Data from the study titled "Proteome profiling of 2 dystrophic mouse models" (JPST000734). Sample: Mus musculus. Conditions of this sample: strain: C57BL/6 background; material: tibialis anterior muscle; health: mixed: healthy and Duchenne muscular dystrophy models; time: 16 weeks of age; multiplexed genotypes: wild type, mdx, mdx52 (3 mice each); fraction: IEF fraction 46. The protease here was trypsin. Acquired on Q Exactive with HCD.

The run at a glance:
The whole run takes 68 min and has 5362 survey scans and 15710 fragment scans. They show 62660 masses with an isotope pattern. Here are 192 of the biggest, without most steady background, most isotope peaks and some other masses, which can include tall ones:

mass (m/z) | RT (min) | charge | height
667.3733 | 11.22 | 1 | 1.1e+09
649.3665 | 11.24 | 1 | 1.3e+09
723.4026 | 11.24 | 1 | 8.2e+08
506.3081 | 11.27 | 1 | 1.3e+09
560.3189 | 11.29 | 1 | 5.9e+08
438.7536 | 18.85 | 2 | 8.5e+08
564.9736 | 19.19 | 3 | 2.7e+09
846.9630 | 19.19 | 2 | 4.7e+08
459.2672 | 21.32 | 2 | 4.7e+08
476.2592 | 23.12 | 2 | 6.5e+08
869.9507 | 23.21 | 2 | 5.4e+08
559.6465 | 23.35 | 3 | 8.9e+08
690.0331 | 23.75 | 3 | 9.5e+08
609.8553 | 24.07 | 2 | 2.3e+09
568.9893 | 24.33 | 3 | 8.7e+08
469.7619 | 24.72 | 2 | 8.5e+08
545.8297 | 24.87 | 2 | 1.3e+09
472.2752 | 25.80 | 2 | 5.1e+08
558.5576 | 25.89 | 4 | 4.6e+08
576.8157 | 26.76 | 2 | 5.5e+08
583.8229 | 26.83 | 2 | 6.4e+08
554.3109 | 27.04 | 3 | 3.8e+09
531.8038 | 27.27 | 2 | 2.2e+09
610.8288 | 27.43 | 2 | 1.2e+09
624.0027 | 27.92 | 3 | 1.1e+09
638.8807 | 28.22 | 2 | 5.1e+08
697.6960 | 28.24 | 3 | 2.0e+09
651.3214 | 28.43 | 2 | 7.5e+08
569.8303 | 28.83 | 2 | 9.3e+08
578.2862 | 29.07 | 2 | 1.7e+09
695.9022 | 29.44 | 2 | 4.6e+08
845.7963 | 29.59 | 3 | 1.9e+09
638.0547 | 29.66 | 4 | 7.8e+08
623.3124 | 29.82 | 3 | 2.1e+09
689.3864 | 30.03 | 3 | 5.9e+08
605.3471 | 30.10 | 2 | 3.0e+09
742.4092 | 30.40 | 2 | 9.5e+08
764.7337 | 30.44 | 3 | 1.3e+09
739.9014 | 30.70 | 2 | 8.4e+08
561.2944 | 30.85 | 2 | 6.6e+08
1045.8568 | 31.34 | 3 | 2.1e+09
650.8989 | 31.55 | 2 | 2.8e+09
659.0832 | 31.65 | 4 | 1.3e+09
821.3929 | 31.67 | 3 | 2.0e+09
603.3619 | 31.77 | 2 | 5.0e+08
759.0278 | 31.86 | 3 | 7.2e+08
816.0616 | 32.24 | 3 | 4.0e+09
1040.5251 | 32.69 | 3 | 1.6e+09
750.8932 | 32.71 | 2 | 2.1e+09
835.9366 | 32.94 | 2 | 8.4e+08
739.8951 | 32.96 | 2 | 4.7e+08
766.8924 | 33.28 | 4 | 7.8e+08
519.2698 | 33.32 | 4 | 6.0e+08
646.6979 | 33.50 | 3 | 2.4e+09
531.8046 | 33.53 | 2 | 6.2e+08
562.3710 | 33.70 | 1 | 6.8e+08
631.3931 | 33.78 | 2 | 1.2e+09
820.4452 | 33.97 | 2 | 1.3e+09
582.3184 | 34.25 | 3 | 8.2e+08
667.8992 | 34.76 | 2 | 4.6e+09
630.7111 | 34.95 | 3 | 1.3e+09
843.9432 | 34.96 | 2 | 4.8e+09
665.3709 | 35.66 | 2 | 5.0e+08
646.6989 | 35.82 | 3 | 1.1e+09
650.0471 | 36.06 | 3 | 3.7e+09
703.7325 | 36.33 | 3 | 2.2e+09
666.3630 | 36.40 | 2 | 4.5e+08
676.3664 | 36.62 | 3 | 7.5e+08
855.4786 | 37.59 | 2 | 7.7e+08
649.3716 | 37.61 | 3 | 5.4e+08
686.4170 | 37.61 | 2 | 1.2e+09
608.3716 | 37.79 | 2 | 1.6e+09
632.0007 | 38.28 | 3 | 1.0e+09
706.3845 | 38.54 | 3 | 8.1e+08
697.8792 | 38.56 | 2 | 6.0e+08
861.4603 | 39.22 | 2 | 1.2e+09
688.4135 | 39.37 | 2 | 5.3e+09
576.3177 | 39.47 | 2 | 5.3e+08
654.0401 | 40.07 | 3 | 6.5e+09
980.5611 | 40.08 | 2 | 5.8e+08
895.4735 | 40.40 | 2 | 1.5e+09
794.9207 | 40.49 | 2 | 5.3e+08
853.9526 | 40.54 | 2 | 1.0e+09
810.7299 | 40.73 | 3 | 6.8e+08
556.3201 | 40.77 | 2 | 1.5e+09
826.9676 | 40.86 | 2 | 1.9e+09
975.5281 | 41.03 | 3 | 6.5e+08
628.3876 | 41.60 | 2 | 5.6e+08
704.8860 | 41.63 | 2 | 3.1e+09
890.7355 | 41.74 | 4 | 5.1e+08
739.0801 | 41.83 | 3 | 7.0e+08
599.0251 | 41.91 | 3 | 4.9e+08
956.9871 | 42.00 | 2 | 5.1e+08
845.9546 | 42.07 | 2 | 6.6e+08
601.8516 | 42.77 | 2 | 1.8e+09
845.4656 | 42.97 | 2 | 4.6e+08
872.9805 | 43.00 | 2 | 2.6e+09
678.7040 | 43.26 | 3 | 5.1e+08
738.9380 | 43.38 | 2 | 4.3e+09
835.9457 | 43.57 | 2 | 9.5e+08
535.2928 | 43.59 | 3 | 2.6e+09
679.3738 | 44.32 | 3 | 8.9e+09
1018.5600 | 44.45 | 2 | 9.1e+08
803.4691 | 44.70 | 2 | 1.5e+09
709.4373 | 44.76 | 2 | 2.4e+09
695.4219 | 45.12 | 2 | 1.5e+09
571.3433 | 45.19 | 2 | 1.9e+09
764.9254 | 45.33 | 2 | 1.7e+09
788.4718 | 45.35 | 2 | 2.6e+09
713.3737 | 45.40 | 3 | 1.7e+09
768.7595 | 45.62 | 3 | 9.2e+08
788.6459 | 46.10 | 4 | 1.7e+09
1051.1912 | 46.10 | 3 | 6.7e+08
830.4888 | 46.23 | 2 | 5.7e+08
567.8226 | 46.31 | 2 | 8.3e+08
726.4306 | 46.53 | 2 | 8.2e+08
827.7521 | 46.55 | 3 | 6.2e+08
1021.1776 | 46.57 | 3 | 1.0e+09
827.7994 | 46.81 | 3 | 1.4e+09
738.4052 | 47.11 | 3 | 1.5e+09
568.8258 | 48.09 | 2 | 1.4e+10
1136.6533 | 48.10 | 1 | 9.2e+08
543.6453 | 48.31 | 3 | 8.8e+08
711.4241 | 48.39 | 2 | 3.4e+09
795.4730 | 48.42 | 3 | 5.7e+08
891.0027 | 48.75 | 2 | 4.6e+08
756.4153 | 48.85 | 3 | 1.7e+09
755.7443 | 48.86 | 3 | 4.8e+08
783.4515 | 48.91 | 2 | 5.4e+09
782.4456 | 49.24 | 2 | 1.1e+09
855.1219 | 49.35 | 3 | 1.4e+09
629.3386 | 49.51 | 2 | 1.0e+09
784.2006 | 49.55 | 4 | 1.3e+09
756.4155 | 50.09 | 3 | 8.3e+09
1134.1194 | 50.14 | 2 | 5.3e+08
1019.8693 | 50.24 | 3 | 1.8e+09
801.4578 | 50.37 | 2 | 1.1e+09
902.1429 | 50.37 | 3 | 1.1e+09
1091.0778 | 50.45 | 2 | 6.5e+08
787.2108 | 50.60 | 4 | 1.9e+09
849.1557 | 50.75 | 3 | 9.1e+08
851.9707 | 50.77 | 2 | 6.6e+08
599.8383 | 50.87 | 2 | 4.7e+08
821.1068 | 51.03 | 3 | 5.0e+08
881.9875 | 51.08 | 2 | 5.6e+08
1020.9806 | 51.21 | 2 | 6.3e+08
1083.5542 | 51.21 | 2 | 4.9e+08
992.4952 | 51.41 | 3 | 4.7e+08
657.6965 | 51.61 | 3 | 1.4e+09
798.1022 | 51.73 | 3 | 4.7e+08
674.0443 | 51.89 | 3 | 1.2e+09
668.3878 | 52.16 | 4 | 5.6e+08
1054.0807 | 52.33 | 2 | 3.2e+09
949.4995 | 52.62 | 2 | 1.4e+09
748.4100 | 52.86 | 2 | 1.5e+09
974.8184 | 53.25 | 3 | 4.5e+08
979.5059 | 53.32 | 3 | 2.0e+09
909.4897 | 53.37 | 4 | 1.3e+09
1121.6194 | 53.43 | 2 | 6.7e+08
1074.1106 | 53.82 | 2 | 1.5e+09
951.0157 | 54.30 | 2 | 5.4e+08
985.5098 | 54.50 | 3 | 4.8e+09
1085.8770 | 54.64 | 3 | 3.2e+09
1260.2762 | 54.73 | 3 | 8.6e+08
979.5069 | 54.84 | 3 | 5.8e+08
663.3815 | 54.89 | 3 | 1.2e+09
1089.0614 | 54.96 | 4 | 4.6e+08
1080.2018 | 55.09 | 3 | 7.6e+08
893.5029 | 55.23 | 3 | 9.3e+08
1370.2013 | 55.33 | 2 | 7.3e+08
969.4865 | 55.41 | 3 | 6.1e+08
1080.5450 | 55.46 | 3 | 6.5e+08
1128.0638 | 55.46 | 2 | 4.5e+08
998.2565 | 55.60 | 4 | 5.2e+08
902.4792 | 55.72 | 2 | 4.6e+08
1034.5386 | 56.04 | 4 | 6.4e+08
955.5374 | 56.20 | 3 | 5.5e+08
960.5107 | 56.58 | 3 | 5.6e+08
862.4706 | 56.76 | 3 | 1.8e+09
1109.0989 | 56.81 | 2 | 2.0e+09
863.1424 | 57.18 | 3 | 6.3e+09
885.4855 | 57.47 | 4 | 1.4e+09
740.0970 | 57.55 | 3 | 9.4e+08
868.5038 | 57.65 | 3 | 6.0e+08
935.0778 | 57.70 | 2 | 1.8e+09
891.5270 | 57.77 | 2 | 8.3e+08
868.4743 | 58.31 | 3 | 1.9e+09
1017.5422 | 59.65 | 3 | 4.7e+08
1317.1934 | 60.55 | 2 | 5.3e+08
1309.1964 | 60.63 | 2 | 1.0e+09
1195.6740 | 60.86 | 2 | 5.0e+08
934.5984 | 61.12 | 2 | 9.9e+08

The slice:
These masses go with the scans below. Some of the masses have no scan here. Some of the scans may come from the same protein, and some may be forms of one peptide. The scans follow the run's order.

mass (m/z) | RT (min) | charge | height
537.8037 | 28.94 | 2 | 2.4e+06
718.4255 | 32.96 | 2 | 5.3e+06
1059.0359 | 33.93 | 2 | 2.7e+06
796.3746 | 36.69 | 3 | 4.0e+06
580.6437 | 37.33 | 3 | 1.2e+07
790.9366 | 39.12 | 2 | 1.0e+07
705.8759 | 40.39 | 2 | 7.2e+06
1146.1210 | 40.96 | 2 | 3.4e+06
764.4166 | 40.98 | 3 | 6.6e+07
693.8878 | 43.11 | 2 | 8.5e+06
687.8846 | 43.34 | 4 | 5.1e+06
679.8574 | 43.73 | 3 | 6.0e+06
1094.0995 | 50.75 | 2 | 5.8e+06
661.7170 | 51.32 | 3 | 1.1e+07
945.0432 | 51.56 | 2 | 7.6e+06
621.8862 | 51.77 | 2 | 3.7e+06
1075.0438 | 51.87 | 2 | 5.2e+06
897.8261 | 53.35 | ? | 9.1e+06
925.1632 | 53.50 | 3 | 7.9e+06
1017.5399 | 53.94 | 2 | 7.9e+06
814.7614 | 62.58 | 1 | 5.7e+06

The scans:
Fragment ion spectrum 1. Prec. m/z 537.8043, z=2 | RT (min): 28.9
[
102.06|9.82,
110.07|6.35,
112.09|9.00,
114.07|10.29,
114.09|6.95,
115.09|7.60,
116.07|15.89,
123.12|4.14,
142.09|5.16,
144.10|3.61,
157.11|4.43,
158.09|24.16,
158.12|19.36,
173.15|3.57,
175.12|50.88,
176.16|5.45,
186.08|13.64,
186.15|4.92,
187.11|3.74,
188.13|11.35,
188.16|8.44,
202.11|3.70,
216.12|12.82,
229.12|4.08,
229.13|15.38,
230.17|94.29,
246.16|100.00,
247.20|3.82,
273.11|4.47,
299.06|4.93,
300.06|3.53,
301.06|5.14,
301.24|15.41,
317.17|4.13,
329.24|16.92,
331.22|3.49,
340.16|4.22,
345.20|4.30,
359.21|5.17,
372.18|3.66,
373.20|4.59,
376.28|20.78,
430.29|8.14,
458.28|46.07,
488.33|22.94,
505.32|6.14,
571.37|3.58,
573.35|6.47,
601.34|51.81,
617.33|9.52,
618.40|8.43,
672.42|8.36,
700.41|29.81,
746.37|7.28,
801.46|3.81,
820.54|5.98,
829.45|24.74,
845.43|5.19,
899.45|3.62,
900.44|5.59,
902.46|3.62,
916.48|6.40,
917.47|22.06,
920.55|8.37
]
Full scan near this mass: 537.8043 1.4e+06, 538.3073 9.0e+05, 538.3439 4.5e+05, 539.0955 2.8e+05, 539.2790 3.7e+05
Top hit: [+229.1629]-VEE[+14.0157]VEAR
Chance of being right: 90%
Alternative assignments: nothing close
Source protein: 5'-AMP-activated protein kinase catalytic subunit alpha-2 (Prkaa2, Q8BRK8)
Assigned peaks: 102.06 = immonium E; 112.09 = immonium R-17; 157.11 = y1-18; 158.09 = y1-17; 175.12 = y1; 229.12 = internal VE; 229.13 = y2-17; 230.17 = cleaved tag; 246.16 = y2; 273.11 = internal EE[+14.0157]; 301.24 = a1; 329.24 = b1; 372.18 = internal EE[+14.0157]V; 430.29 = a2; 458.28 = b2; 573.35 = a3; 601.34 = b3; 617.33 = y5; 672.42 = a4; 700.41 = b4; 746.37 = y6; 801.46 = a5; 829.45 = b5

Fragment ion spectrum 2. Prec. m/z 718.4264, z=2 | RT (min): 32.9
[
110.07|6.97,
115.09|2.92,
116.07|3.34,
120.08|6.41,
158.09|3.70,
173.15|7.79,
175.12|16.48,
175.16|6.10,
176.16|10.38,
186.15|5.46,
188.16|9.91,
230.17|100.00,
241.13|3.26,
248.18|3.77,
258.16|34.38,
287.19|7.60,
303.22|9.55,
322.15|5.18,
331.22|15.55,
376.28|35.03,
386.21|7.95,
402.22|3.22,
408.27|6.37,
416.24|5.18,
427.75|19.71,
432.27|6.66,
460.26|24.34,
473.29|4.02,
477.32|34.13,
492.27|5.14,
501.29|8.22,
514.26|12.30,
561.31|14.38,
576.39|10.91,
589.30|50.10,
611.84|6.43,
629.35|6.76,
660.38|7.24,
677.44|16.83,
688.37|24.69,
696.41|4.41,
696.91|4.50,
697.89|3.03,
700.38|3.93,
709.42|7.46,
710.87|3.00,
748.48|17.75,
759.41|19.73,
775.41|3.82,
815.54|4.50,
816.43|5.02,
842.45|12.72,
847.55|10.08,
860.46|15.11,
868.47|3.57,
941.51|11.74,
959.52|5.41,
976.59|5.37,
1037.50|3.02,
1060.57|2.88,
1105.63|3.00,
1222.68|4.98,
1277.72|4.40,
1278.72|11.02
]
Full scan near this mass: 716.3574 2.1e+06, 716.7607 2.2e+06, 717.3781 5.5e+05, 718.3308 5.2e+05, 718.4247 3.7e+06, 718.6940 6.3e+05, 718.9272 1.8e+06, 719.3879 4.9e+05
Top hit: [+229.1629]-TEEVATVTK[+229.1629]
Chance of being right: 99%
Alternative assignments: nothing close
Source protein: Protein 4.1 (Epb41, A0A068WAQ5)
Assigned peaks: 230.17 = cleaved tag; 303.22 = a1; 331.22 = b1; 376.28 = y1; 432.27 = a2; 460.26 = b2; 477.32 = y2; 561.31 = a3; 576.39 = y3; 589.30 = b3; 660.38 = a4; 677.44 = y4; 688.37 = b4; 709.42 = precursor-18^2; 748.48 = y5; 759.41 = b5; 842.45 = b6-18; 847.55 = y6; 860.46 = b6; 941.51 = b7-18; 959.52 = b7; 976.59 = y7; 1060.57 = b8; 1105.63 = y8

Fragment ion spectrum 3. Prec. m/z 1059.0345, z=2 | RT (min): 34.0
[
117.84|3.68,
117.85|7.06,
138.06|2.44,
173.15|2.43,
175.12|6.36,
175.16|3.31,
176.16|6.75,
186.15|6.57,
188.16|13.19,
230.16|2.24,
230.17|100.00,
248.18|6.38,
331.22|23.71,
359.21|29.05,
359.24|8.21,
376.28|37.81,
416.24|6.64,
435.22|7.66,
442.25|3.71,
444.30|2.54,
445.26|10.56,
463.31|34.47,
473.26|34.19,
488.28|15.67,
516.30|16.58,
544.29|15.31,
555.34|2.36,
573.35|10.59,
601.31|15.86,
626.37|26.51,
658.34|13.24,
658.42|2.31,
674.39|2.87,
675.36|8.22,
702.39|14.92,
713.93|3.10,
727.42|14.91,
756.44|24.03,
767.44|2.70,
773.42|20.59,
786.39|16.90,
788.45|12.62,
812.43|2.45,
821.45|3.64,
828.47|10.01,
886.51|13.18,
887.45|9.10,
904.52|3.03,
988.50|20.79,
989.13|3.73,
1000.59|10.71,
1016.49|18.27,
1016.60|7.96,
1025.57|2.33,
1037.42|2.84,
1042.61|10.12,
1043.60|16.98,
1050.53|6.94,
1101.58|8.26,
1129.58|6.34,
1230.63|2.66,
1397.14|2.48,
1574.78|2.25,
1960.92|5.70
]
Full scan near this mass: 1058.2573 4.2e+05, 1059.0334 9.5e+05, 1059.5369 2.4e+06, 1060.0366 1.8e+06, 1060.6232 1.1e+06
Top hit: [+229.1629]-ENAGGQTEIC[+57.0215]TTYSK[+229.1629]
Chance of being right: 99%
Alternative assignments: nothing close
Source protein: Phagosome assembly factor 1 (Phaf1, Q922R1)
Assigned peaks: 230.17 = cleaved tag; 331.22 = a1; 359.21 = b1; 376.28 = y1; 445.26 = a2; 463.31 = y2; 473.26 = b2; 516.30 = a3; 544.29 = b3; 601.31 = b4; 626.37 = y3; 658.34 = b5; 727.42 = y4; 786.39 = b6; 828.47 = y5; 887.45 = b7; 988.50 = y6; 1016.49 = b8; 1050.53 = precursor-17^2; 1101.58 = y7; 1129.58 = b9; 1230.63 = y8

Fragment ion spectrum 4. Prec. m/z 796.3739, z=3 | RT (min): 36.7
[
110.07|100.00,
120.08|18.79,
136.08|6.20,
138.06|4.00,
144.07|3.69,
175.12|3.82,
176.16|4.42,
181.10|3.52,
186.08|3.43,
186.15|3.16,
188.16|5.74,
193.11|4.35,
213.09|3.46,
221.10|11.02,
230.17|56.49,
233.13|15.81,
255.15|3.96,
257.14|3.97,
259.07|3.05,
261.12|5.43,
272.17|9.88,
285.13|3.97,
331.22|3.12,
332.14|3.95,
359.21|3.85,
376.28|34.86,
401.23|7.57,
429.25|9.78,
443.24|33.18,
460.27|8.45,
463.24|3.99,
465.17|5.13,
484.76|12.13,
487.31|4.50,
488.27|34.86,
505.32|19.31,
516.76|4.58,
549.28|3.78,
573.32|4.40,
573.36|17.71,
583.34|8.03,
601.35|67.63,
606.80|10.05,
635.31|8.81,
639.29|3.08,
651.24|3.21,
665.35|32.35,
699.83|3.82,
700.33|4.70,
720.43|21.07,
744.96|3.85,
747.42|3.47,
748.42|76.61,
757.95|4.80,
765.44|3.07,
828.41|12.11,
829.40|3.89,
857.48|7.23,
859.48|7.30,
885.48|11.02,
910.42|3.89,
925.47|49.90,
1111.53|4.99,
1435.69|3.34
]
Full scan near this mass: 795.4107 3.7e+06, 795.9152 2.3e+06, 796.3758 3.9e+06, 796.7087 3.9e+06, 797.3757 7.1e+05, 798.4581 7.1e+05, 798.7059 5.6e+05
Top hit: [+229.1629]-GNSLFHM[+15.9949]EDGEPYC[+57.0215]EK[+229.1629]
Chance of being right: 99%
Alternative assignments: nothing close
Source protein: LIM domain-binding protein 3 (Ldb3, Q9JKS4)
Assigned peaks: 110.07 = immonium H; 120.08 = immonium F; 136.08 = immonium Y; 230.17 = cleaved tag; 233.13 = internal PY-28; 257.14 = internal FH-28; 261.12 = internal PY; 285.13 = internal FH; 376.28 = y1; 401.23 = b2; 443.24 = b6^2; 460.27 = a3; 463.24 = y5^2; 487.31 = y2-18; 488.27 = b3; 505.32 = y2; 516.76 = b7^2; 573.36 = a4; 583.34 = b4-18; 601.35 = b4; 665.35 = y3; 720.43 = a5; 748.42 = b5; 828.41 = y4; 857.48 = a6; 885.48 = b6; 925.47 = y5; 1111.53 = y7

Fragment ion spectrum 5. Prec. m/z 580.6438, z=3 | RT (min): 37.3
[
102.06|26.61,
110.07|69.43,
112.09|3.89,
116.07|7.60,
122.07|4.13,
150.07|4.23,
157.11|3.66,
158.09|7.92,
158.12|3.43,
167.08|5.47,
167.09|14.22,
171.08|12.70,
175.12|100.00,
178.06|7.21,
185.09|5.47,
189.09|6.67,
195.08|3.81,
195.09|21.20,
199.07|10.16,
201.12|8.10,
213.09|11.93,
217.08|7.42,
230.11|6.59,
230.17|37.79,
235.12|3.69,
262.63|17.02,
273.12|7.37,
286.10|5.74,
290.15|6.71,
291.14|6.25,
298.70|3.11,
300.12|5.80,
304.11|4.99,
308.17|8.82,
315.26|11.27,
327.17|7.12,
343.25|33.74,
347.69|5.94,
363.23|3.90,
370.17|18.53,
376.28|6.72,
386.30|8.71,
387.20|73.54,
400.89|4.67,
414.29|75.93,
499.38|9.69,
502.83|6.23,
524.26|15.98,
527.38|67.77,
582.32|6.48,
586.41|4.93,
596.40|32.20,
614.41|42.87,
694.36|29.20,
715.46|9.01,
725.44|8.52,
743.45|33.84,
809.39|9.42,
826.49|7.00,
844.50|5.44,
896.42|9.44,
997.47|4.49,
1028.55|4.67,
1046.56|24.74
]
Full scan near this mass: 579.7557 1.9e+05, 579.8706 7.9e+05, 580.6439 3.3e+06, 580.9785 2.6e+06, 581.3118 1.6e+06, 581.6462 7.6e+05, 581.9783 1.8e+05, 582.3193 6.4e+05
Top hit: [+229.1629]-LALSETSDIGHPDR
Chance of being right: 99%
Alternative assignments: nothing close
Source protein: Transmembrane protein 41A (Tmem41a, Q9D8U2)
Assigned peaks: 102.06 = immonium E; 110.07 = immonium H; 112.09 = immonium R-17; 157.11 = y1-18; 158.09 = y1-17; 167.09 = internal GH-28; 171.08 = internal TS-18; 175.12 = y1; 185.09 = internal PD-28; 189.09 = internal TS; 195.09 = internal GH; 199.07 = internal SE-18; 201.12 = internal LS; 213.09 = internal PD; 217.08 = internal SE; 230.17 = cleaved tag; 235.12 = internal HP; 262.63 = y4^2; 273.12 = y2-17; 286.10 = internal TSD-18; 290.15 = y2; 291.14 = y5^2; 304.11 = internal TSD; 308.17 = internal IGH; 315.26 = a1; 343.25 = b1; 347.69 = y6^2; 370.17 = y3-17; 386.30 = a2; 387.20 = y3; 414.29 = b2; 499.38 = a3; 524.26 = y4; 527.38 = b3; 586.41 = a4; 596.40 = b4-18; 614.41 = b4; 694.36 = y6; 715.46 = a5; 725.44 = b5-18; 743.45 = b5; 809.39 = y7; 826.49 = b6-18; 844.50 = b6; 896.42 = y8; 997.47 = y9; 1028.55 = b8-18; 1046.56 = b8

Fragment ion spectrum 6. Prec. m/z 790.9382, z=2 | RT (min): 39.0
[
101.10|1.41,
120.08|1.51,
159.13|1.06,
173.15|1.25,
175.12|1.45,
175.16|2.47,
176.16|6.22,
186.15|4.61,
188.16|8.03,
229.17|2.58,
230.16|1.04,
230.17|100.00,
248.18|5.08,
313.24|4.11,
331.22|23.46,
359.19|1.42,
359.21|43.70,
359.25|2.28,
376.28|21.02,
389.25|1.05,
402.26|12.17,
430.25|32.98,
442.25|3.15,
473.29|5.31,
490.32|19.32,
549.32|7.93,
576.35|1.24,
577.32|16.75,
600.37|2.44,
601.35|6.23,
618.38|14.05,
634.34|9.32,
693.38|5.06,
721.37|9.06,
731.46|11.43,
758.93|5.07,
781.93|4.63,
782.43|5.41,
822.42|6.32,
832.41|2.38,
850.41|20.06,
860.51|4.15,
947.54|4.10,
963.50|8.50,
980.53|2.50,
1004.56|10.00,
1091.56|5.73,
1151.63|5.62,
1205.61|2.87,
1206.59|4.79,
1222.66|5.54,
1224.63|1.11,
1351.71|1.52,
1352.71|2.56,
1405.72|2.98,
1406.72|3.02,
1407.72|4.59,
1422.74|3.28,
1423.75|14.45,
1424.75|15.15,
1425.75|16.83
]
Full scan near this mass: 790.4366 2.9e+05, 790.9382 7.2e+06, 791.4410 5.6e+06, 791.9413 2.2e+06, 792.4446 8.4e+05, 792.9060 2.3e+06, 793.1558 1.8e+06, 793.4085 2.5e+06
Top hit: [+229.1629]-EAFGSELQNK[+229.1629]
Chance of being right: 99%
Alternative assignments: nothing close
Source protein: Nondiscriminating glutamyl-tRNA synthetase EARS2, mitochondrial (Ears2, Q9CXJ1)
Assigned peaks: 120.08 = immonium F; 230.17 = cleaved tag; 331.22 = a1; 359.21 = b1; 359.25 = y1-17; 376.28 = y1; 402.26 = a2; 430.25 = b2; 473.29 = y2-17; 490.32 = y2; 549.32 = a3; 577.32 = b3; 600.37 = y3-18; 601.35 = y3-17; 618.38 = y3; 634.34 = b4; 693.38 = a5; 721.37 = b5; 731.46 = y4; 781.93 = precursor-18^2; 782.43 = precursor-17^2; 822.42 = a6; 832.41 = b6-18; 850.41 = b6; 860.51 = y5; 947.54 = y6; 963.50 = b7; 1004.56 = y7; 1091.56 = b8; 1151.63 = y8; 1222.66 = y9

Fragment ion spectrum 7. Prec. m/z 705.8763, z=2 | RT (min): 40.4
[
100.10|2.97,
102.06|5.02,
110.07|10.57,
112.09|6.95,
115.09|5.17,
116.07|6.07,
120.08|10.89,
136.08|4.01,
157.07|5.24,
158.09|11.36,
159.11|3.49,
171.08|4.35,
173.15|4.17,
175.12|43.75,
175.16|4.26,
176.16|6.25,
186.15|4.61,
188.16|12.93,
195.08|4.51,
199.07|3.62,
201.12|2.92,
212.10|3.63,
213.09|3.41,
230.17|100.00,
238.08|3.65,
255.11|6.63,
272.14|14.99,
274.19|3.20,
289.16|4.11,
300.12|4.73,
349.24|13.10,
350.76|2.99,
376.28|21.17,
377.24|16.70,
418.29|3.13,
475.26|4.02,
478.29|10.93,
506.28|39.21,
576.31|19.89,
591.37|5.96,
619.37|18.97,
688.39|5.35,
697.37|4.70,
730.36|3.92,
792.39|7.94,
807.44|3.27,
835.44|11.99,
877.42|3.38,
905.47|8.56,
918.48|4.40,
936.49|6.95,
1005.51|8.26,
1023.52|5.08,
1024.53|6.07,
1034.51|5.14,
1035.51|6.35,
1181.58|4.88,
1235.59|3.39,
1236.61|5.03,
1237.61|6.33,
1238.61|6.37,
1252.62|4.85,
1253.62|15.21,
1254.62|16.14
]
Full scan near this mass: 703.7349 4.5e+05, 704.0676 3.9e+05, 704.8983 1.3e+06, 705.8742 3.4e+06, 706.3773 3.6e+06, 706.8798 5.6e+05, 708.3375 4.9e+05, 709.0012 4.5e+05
Top hit: [+229.1629]-FEISETSVNR
Chance of being right: 99%
Alternative assignments: nothing close
Source protein: Ribosomal protein S6 kinase beta-1 (Rps6kb1, Q8BSK8)
Assigned peaks: 102.06 = immonium E; 112.09 = immonium R-17; 120.08 = immonium F; 158.09 = y1-17; 175.12 = y1; 201.12 = internal IS; 230.17 = cleaved tag; 272.14 = y2-17; 289.16 = y2; 349.24 = a1; 377.24 = b1; 475.26 = y4; 478.29 = a2; 506.28 = b2; 576.31 = y5; 591.37 = a3; 619.37 = b3; 688.39 = b4-18; 697.37 = precursor-17^2; 792.39 = y7; 807.44 = a5; 835.44 = b5; 905.47 = y8; 918.48 = b6-18; 936.49 = b6; 1005.51 = b7-18; 1023.52 = b7; 1024.53 = b7+i; 1034.51 = y9; 1035.51 = y9+i

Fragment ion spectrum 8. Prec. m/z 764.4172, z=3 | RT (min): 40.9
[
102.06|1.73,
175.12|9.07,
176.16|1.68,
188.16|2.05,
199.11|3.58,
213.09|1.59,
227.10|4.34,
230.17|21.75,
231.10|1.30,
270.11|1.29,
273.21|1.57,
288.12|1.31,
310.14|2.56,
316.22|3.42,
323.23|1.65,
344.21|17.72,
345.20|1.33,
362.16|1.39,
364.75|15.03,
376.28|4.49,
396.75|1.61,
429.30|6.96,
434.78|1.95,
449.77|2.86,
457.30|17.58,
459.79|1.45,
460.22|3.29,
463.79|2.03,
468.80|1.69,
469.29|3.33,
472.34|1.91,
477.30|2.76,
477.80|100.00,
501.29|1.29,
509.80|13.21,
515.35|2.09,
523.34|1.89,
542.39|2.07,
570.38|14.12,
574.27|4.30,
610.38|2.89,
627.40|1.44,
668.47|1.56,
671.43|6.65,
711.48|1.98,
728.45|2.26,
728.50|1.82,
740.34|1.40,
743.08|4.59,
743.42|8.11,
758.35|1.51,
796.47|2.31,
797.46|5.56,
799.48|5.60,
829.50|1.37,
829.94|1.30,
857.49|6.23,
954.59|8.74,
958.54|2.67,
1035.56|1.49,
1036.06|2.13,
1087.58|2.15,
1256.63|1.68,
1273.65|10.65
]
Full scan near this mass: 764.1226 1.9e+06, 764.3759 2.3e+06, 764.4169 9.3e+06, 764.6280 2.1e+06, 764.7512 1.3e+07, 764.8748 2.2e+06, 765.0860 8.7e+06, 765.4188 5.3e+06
Top hit: [+229.1629]-NLLTGETEADPEM[+15.9949]IK[+229.1629]R
Chance of being right: 99%
Alternative assignments: nothing close
Source protein: Putative lipid scramblase CLPTM1 (Clptm1, Q8VBZ3)
Assigned peaks: 102.06 = immonium E; 175.12 = y1; 230.17 = cleaved tag; 270.11 = internal TGE-18; 288.12 = internal TGE; 316.22 = a1; 323.23 = y3^2; 344.21 = b1; 364.75 = y4-64^2; 396.75 = y4^2; 429.30 = a2; 457.30 = b2; 477.80 = y6-64^2; 509.80 = y6^2; 515.35 = y2-17; 542.39 = a3; 570.38 = b3; 671.43 = b4; 728.45 = b5; 728.50 = y4-64; 743.08 = precursor-64^3; 743.42 = precursor-64^3+i; 829.50 = a6; 857.49 = b6; 954.59 = y6-64; 958.54 = b7; 1087.58 = b8; 1273.65 = b10

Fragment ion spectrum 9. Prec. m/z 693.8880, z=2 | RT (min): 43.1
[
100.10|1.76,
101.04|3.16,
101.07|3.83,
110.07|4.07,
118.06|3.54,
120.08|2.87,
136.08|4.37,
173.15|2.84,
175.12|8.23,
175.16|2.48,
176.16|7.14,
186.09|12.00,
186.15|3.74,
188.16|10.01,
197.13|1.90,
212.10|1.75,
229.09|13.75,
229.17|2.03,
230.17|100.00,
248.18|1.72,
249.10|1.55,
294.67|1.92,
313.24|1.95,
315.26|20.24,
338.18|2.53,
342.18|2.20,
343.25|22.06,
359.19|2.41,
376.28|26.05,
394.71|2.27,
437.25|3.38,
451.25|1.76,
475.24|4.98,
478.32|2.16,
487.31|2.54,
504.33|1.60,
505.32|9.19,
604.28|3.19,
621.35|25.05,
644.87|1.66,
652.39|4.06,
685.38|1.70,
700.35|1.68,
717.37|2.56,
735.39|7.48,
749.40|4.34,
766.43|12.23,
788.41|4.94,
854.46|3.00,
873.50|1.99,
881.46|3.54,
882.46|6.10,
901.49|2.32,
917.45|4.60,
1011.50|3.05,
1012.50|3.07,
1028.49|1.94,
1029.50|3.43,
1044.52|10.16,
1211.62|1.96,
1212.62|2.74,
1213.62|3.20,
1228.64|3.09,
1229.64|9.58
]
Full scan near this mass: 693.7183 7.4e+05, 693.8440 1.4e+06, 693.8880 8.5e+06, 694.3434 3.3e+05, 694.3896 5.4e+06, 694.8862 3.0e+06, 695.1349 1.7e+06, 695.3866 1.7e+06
Top hit: [+229.1629]-IYDNFEK[+229.1629]
Chance of being right: 99%
Alternative assignments: nothing close
Source protein: Antiviral innate immune response receptor RIG-I (Rigi, Q6Q899)
Assigned peaks: 120.08 = immonium F; 136.08 = immonium Y; 230.17 = cleaved tag; 315.26 = a1; 343.25 = b1; 376.28 = y1; 478.32 = a2; 487.31 = y2-18; 505.32 = y2; 621.35 = b3; 652.39 = y3; 685.38 = precursor-17^2; 735.39 = b4; 749.40 = y4-17; 766.43 = y4; 854.46 = a5; 881.46 = y5; 882.46 = b5; 1011.50 = b6; 1012.50 = b6+i; 1044.52 = y6

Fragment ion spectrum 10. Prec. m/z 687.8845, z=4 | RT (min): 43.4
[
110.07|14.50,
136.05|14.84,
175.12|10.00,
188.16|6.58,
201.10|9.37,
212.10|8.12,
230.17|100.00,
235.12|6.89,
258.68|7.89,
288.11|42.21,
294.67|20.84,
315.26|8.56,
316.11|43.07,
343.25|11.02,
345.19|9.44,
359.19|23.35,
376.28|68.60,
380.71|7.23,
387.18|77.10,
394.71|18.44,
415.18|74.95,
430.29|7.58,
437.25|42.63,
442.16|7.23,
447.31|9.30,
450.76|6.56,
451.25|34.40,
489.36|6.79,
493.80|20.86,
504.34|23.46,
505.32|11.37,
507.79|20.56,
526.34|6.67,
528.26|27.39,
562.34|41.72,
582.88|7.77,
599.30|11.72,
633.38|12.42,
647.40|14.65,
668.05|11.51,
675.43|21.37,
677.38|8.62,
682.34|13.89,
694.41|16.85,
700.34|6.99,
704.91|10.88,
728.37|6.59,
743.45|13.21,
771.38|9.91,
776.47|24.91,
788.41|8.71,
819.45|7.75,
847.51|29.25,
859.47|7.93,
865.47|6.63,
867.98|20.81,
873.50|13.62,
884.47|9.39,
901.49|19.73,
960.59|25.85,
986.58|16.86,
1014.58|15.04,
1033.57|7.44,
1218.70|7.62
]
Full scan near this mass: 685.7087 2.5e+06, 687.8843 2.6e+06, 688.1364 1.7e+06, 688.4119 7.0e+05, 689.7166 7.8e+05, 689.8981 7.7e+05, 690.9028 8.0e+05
Top hit: [+229.1629]-SRDEALLPNDDELK[+229.1629]W[+3.9949]GAK[+229.1629]
Chance of being right: 90%
Alternative assignments: nothing close
Source protein: Peptide-N(4)-(N-acetyl-beta-glucosaminyl)asparagine amidase (Ngly1, Q9JI78)
Assigned peaks: 230.17 = cleaved tag; 294.67 = b3^2; 359.19 = b4^2; 376.28 = y1; 394.71 = b5^2; 430.29 = y2-17; 442.16 = internal PNDD; 447.31 = y2; 451.25 = b6^2; 504.34 = y3; 507.79 = b7^2; 526.34 = y5^2; 582.88 = y6^2; 647.40 = y7^2; 677.38 = y4-17; 694.41 = y4; 700.34 = b4-17; 704.91 = y8^2; 728.37 = b11^2; 771.38 = b5-17; 788.41 = b5; 819.45 = y10^2; 859.47 = y11-17^2; 867.98 = y11^2; 873.50 = a6; 884.47 = b6-17; 901.49 = b6; 986.58 = a7; 1014.58 = b7

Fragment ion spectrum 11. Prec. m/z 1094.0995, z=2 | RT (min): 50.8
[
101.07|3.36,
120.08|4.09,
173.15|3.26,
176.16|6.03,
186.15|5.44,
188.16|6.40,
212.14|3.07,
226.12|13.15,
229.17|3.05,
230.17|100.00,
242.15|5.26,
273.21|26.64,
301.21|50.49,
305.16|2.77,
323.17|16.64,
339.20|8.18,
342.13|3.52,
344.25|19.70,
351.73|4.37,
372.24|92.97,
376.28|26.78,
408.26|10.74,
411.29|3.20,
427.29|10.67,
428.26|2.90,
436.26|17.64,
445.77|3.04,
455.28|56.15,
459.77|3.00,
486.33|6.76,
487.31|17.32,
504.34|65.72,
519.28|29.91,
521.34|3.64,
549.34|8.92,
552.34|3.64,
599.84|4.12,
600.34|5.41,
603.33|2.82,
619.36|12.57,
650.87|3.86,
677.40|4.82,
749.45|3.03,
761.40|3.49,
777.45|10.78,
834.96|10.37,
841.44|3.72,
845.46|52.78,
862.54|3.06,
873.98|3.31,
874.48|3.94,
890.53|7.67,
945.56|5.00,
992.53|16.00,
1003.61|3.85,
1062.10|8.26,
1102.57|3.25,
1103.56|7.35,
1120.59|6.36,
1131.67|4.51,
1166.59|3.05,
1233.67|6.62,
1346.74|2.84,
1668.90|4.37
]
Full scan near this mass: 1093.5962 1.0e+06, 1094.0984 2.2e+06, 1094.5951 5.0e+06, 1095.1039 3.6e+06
Top hit: [+229.1629]-AAM[+15.9949]PPQIIQFPEDQK[+229.1629]
Chance of being right: 99%
Alternative assignments: nothing close
Source protein: Myosin light chain kinase, smooth muscle (Mylk, Q6PDN3)
Assigned peaks: 101.07 = immonium Q; 120.08 = immonium F; 226.12 = internal PQ; 230.17 = cleaved tag; 242.15 = internal QI; 273.21 = a1; 301.21 = b1; 323.17 = internal PPQ; 339.20 = internal PQI; 342.13 = internal PED; 344.25 = a2; 372.24 = b2; 376.28 = y1; 436.26 = internal PPQI; 455.28 = b3-64; 486.33 = y2-18; 487.31 = y2-17; 504.34 = y2; 519.28 = b3; 549.34 = internal PPQII; 552.34 = b4-64; 619.36 = y3; 677.40 = internal PPQIIQ; 777.45 = b6-64; 834.96 = y12^2; 841.44 = b6; 845.46 = y5; 890.53 = b7-64; 992.53 = y6; 1003.61 = b8-64; 1062.10 = precursor-64^2; 1102.57 = y7-18; 1103.56 = y7-17; 1120.59 = y7; 1131.67 = b9-64; 1233.67 = y8; 1346.74 = y9

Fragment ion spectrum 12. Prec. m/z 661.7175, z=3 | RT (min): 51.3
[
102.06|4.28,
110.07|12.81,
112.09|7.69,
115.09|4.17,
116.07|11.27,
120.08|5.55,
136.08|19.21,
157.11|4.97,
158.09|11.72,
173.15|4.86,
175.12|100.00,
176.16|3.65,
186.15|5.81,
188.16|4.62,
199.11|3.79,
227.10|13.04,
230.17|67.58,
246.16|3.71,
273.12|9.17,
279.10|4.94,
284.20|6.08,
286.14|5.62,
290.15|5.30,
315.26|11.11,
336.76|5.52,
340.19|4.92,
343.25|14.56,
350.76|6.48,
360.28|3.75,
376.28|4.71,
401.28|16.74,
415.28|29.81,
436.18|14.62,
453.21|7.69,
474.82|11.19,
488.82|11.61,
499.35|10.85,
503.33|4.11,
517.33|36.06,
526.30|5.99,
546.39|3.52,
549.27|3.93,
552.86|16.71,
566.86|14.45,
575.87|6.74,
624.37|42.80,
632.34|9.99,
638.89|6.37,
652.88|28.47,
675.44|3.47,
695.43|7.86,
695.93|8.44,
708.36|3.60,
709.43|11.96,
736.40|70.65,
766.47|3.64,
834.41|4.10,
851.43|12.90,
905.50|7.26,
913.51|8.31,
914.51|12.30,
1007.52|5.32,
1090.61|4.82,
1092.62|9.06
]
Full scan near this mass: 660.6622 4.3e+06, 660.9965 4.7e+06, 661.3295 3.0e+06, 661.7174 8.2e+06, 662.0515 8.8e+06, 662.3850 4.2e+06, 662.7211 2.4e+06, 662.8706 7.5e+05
Top hit: [+229.1629]-LK[+229.1629]EFGVN[+0.9840]GLIYDR
Chance of being right: 99%
Alternative assignments: nothing close
Source protein: Glycerophosphocholine phosphodiesterase GPCPD1 (Gpcpd1, Q8C0L9)
Assigned peaks: 102.06 = immonium E; 112.09 = immonium R-17; 120.08 = immonium F; 136.08 = immonium Y; 157.11 = y1-18; 158.09 = y1-17; 175.12 = y1; 230.17 = cleaved tag; 273.12 = y2-17; 279.10 = internal YD; 284.20 = internal GLI; 286.14 = internal N[+0.9840]GL; 290.15 = y2; 315.26 = a1; 343.25 = b1; 350.76 = b2^2; 415.28 = b3^2; 436.18 = y3-17; 453.21 = y3; 488.82 = b4^2; 517.33 = b5^2; 549.27 = y4-17; 566.86 = b6^2; 624.37 = b7^2; 652.88 = b8^2; 709.43 = b9^2; 736.40 = y6; 834.41 = y7-17; 851.43 = y7; 1007.52 = y9

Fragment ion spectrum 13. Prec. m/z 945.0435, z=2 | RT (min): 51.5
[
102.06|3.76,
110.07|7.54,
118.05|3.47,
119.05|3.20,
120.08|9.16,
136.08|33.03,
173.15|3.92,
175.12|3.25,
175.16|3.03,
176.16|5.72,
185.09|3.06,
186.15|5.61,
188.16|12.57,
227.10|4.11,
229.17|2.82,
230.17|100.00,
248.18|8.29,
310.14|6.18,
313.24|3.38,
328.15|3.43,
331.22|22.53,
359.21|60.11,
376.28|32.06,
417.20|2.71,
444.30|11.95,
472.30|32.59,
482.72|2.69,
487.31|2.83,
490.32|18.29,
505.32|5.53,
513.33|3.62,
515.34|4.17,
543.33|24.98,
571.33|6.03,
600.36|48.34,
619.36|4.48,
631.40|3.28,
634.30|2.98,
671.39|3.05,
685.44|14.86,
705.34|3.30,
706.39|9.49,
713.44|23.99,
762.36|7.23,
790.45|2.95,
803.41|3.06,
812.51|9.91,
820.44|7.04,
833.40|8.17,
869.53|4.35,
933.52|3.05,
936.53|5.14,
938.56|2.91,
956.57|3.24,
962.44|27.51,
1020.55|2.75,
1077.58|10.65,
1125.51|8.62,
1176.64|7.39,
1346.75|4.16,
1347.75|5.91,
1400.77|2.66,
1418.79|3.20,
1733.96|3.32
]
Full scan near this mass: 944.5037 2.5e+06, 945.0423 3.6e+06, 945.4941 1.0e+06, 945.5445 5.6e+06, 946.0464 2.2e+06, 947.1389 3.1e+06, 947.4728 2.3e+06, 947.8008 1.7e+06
Top hit: [+229.1629]-ELAGIVGSLNSENK[+229.1629]
Chance of being right: 99%
Alternative assignments: nothing close
Source protein: THUMP domain-containing protein 1 (Thumpd1, Q99J36)
Assigned peaks: 102.06 = immonium E; 230.17 = cleaved tag; 331.22 = a1; 359.21 = b1; 376.28 = y1; 444.30 = a2; 472.30 = b2; 490.32 = y2; 515.34 = a3; 543.33 = b3; 600.36 = b4; 619.36 = y3; 685.44 = a5; 706.39 = y4; 713.44 = b5; 803.41 = y5-17; 812.51 = b6; 820.44 = y5; 869.53 = b7; 933.52 = y6; 936.53 = precursor-17^2; 938.56 = b8-18; 956.57 = b8; 1020.55 = y7; 1077.58 = y8; 1176.64 = y9; 1346.75 = y11; 1347.75 = y11+i; 1400.77 = y12-17

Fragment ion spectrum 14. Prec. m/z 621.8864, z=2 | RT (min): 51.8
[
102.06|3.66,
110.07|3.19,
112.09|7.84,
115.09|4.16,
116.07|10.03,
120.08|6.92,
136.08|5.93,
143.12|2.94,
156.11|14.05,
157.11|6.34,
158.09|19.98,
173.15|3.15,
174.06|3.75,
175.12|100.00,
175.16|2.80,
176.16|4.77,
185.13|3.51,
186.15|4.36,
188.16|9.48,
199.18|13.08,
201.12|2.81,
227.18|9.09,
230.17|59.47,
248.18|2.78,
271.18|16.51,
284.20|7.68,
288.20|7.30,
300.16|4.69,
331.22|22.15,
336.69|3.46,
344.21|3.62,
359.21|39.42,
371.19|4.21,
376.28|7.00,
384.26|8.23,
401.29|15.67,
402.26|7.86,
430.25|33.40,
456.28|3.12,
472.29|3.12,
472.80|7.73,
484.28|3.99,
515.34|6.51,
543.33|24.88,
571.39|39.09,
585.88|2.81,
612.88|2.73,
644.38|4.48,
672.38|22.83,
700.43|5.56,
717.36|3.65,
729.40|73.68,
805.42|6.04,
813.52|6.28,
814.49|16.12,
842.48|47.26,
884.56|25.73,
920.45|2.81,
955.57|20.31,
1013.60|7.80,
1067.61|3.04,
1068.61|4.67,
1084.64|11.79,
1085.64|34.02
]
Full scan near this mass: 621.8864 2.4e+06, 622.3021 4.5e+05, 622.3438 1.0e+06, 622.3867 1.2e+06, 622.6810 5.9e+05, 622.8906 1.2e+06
Top hit: [+229.1629]-EALEGILIR
Chance of being right: 99%
Alternative assignments: nothing close
Source protein: Phosphorylase b kinase regulatory subunit alpha, liver isoform (Phka2, Q8BWJ3)
Assigned peaks: 102.06 = immonium E; 112.09 = immonium R-17; 157.11 = y1-18; 158.09 = y1-17; 175.12 = y1; 185.13 = internal AL; 199.18 = internal IL-28; 227.18 = internal IL; 230.17 = cleaved tag; 271.18 = y2-17; 284.20 = internal GIL; 288.20 = y2; 300.16 = internal LEG; 331.22 = a1; 359.21 = b1; 371.19 = internal ALEG; 384.26 = y3-17; 401.29 = y3; 402.26 = a2; 430.25 = b2; 515.34 = a3; 543.33 = b3; 571.39 = y5; 612.88 = precursor-18^2; 644.38 = a4; 672.38 = b4; 700.43 = y6; 729.40 = b5; 813.52 = y7; 814.49 = a6; 842.48 = b6; 884.56 = y8; 955.57 = b7

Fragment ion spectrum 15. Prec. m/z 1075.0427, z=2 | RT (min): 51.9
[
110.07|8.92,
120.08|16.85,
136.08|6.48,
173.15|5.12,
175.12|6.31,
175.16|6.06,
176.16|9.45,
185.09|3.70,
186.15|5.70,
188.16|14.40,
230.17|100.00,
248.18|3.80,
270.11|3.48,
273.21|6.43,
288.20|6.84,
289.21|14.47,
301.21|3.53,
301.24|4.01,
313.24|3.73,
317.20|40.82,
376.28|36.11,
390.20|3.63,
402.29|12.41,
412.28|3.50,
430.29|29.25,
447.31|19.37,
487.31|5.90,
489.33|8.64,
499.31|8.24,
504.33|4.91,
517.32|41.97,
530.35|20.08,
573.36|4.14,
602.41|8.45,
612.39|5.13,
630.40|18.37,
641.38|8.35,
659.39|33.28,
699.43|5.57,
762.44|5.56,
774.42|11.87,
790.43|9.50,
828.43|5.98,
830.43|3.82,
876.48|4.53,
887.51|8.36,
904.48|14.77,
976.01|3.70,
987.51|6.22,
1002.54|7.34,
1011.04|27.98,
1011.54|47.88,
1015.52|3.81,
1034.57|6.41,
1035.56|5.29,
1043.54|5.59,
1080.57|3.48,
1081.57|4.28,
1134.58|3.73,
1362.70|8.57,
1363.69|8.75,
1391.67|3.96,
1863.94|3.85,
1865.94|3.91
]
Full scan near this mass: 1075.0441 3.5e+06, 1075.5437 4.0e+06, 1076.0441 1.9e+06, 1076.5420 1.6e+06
Top hit: [+229.1629]-SLSLC[+57.0215]NM[+15.9949]FLDEM[+15.9949]AK[+229.1629]
Chance of being right: 99%
Alternative assignments: nothing close
Source protein: Nck-associated protein 1 (Nckap1, P28660)
Assigned peaks: 120.08 = immonium F; 230.17 = cleaved tag; 289.21 = a1; 317.20 = b1; 376.28 = y1; 402.29 = a2; 412.28 = b2-18; 430.29 = b2; 447.31 = y2; 489.33 = a3; 499.31 = b3-18; 517.32 = b3; 530.35 = y3-64; 602.41 = a4; 612.39 = b4-18; 630.40 = b4; 659.39 = y4-64; 762.44 = a5; 774.42 = y5-64; 790.43 = b5; 876.48 = a6; 887.51 = y6-64; 904.48 = b6; 987.51 = b7-64; 1034.57 = y7-64; 1080.57 = y7-18; 1081.57 = y7-18+i; 1134.58 = b8-64; 1362.70 = b10-64; 1363.69 = b10-64+i

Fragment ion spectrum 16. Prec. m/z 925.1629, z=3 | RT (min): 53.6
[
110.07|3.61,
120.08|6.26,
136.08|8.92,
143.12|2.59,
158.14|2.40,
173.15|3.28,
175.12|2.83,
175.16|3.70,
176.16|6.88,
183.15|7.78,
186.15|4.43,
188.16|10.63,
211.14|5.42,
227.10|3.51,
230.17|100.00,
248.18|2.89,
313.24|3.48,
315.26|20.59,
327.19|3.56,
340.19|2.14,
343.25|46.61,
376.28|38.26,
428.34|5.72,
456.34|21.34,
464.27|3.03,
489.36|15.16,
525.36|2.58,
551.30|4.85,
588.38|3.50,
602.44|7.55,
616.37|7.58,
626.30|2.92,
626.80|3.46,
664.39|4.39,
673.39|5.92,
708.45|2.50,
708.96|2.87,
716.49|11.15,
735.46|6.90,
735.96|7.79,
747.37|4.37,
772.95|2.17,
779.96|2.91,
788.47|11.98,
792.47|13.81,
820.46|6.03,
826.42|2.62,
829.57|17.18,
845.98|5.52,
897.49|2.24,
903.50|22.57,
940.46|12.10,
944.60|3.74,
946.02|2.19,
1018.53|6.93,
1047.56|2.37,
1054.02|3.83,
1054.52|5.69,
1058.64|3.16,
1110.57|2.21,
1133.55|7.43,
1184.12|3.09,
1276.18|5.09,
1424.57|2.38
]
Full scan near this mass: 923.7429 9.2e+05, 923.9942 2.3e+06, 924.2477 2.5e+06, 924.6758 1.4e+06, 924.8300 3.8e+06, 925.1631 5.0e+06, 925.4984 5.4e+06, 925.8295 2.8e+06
Top hit: [+229.1629]-LIC[+57.0215]GFM[+15.9949]DDC[+57.0215]K[+229.1629]NDINLLK[+229.1629] selected as M+1
Chance of being right: 99%
Alternative assignments: nothing close
Source protein: Golgi apparatus protein 1 (Glg1, Q61543)
Assigned peaks: 120.08 = immonium F; 230.17 = cleaved tag; 315.26 = a1; 343.25 = b1; 376.28 = y1; 428.34 = a2; 456.34 = b2; 489.36 = y2; 588.38 = a3; 602.44 = y3; 616.37 = b3; 673.39 = b4; 708.45 = y8^2; 708.96 = y8^2+i; 716.49 = y4; 747.37 = internal DC[+57.0215]K[+229.1629]N; 779.96 = y9-17^2; 788.47 = y9^2; 792.47 = a5; 820.46 = b5; 829.57 = y5; 845.98 = y10^2; 903.50 = y11^2; 944.60 = y6; 1018.53 = b7-64; 1058.64 = y7; 1133.55 = b15-18^2

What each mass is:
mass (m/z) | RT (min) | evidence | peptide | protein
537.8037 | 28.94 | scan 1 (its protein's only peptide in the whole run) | [+229.1629]-VEE[+14.0157]VEAR | Prkaa2 (rests on one peptide)
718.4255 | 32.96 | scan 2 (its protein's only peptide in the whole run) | [+229.1629]-TEEVATVTK[+229.1629] | Epb41 (rests on one peptide)
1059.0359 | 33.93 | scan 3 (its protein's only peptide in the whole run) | [+229.1629]-ENAGGQTEIC[+57.0215]TTYSK[+229.1629] | Phaf1 (rests on one peptide)
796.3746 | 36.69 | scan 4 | [+229.1629]-GNSLFHM[+15.9949]EDGEPYC[+57.0215]EK[+229.1629] | Ldb3
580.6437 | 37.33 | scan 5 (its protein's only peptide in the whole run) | [+229.1629]-LALSETSDIGHPDR | Tmem41a (rests on one peptide)
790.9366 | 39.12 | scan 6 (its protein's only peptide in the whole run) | [+229.1629]-EAFGSELQNK[+229.1629] | Ears2 (rests on one peptide)
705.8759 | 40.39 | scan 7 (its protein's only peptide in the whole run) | [+229.1629]-FEISETSVNR | Rps6kb1 (rests on one peptide)
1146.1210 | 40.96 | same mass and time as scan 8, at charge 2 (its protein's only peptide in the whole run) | [+229.1629]-NLLTGETEADPEM[+15.9949]IK[+229.1629]R | Clptm1 (rests on one peptide)
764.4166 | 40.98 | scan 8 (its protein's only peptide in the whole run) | [+229.1629]-NLLTGETEADPEM[+15.9949]IK[+229.1629]R | Clptm1 (rests on one peptide)
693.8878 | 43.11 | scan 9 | [+229.1629]-IYDNFEK[+229.1629] | Rigi
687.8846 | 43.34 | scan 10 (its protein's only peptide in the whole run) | [+229.1629]-SRDEALLPNDDELK[+229.1629]W[+3.9949]GAK[+229.1629] | Ngly1 (rests on one peptide)
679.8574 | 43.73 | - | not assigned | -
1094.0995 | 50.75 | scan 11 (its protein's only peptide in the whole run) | [+229.1629]-AAM[+15.9949]PPQIIQFPEDQK[+229.1629] | Mylk (rests on one peptide)
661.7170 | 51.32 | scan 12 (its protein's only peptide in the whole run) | [+229.1629]-LK[+229.1629]EFGVN[+0.9840]GLIYDR | Gpcpd1 (rests on one peptide)
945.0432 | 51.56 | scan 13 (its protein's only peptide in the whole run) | [+229.1629]-ELAGIVGSLNSENK[+229.1629] | Thumpd1 (rests on one peptide)
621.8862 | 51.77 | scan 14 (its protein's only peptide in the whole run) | [+229.1629]-EALEGILIR | Phka2 (rests on one peptide)
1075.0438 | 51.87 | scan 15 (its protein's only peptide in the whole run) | [+229.1629]-SLSLC[+57.0215]NM[+15.9949]FLDEM[+15.9949]AK[+229.1629] | Nckap1 (rests on one peptide)
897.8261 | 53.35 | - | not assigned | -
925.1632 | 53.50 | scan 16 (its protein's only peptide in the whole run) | [+229.1629]-LIC[+57.0215]GFM[+15.9949]DDC[+57.0215]K[+229.1629]NDINLLK[+229.1629] selected as M+1 | Glg1 (rests on one peptide)
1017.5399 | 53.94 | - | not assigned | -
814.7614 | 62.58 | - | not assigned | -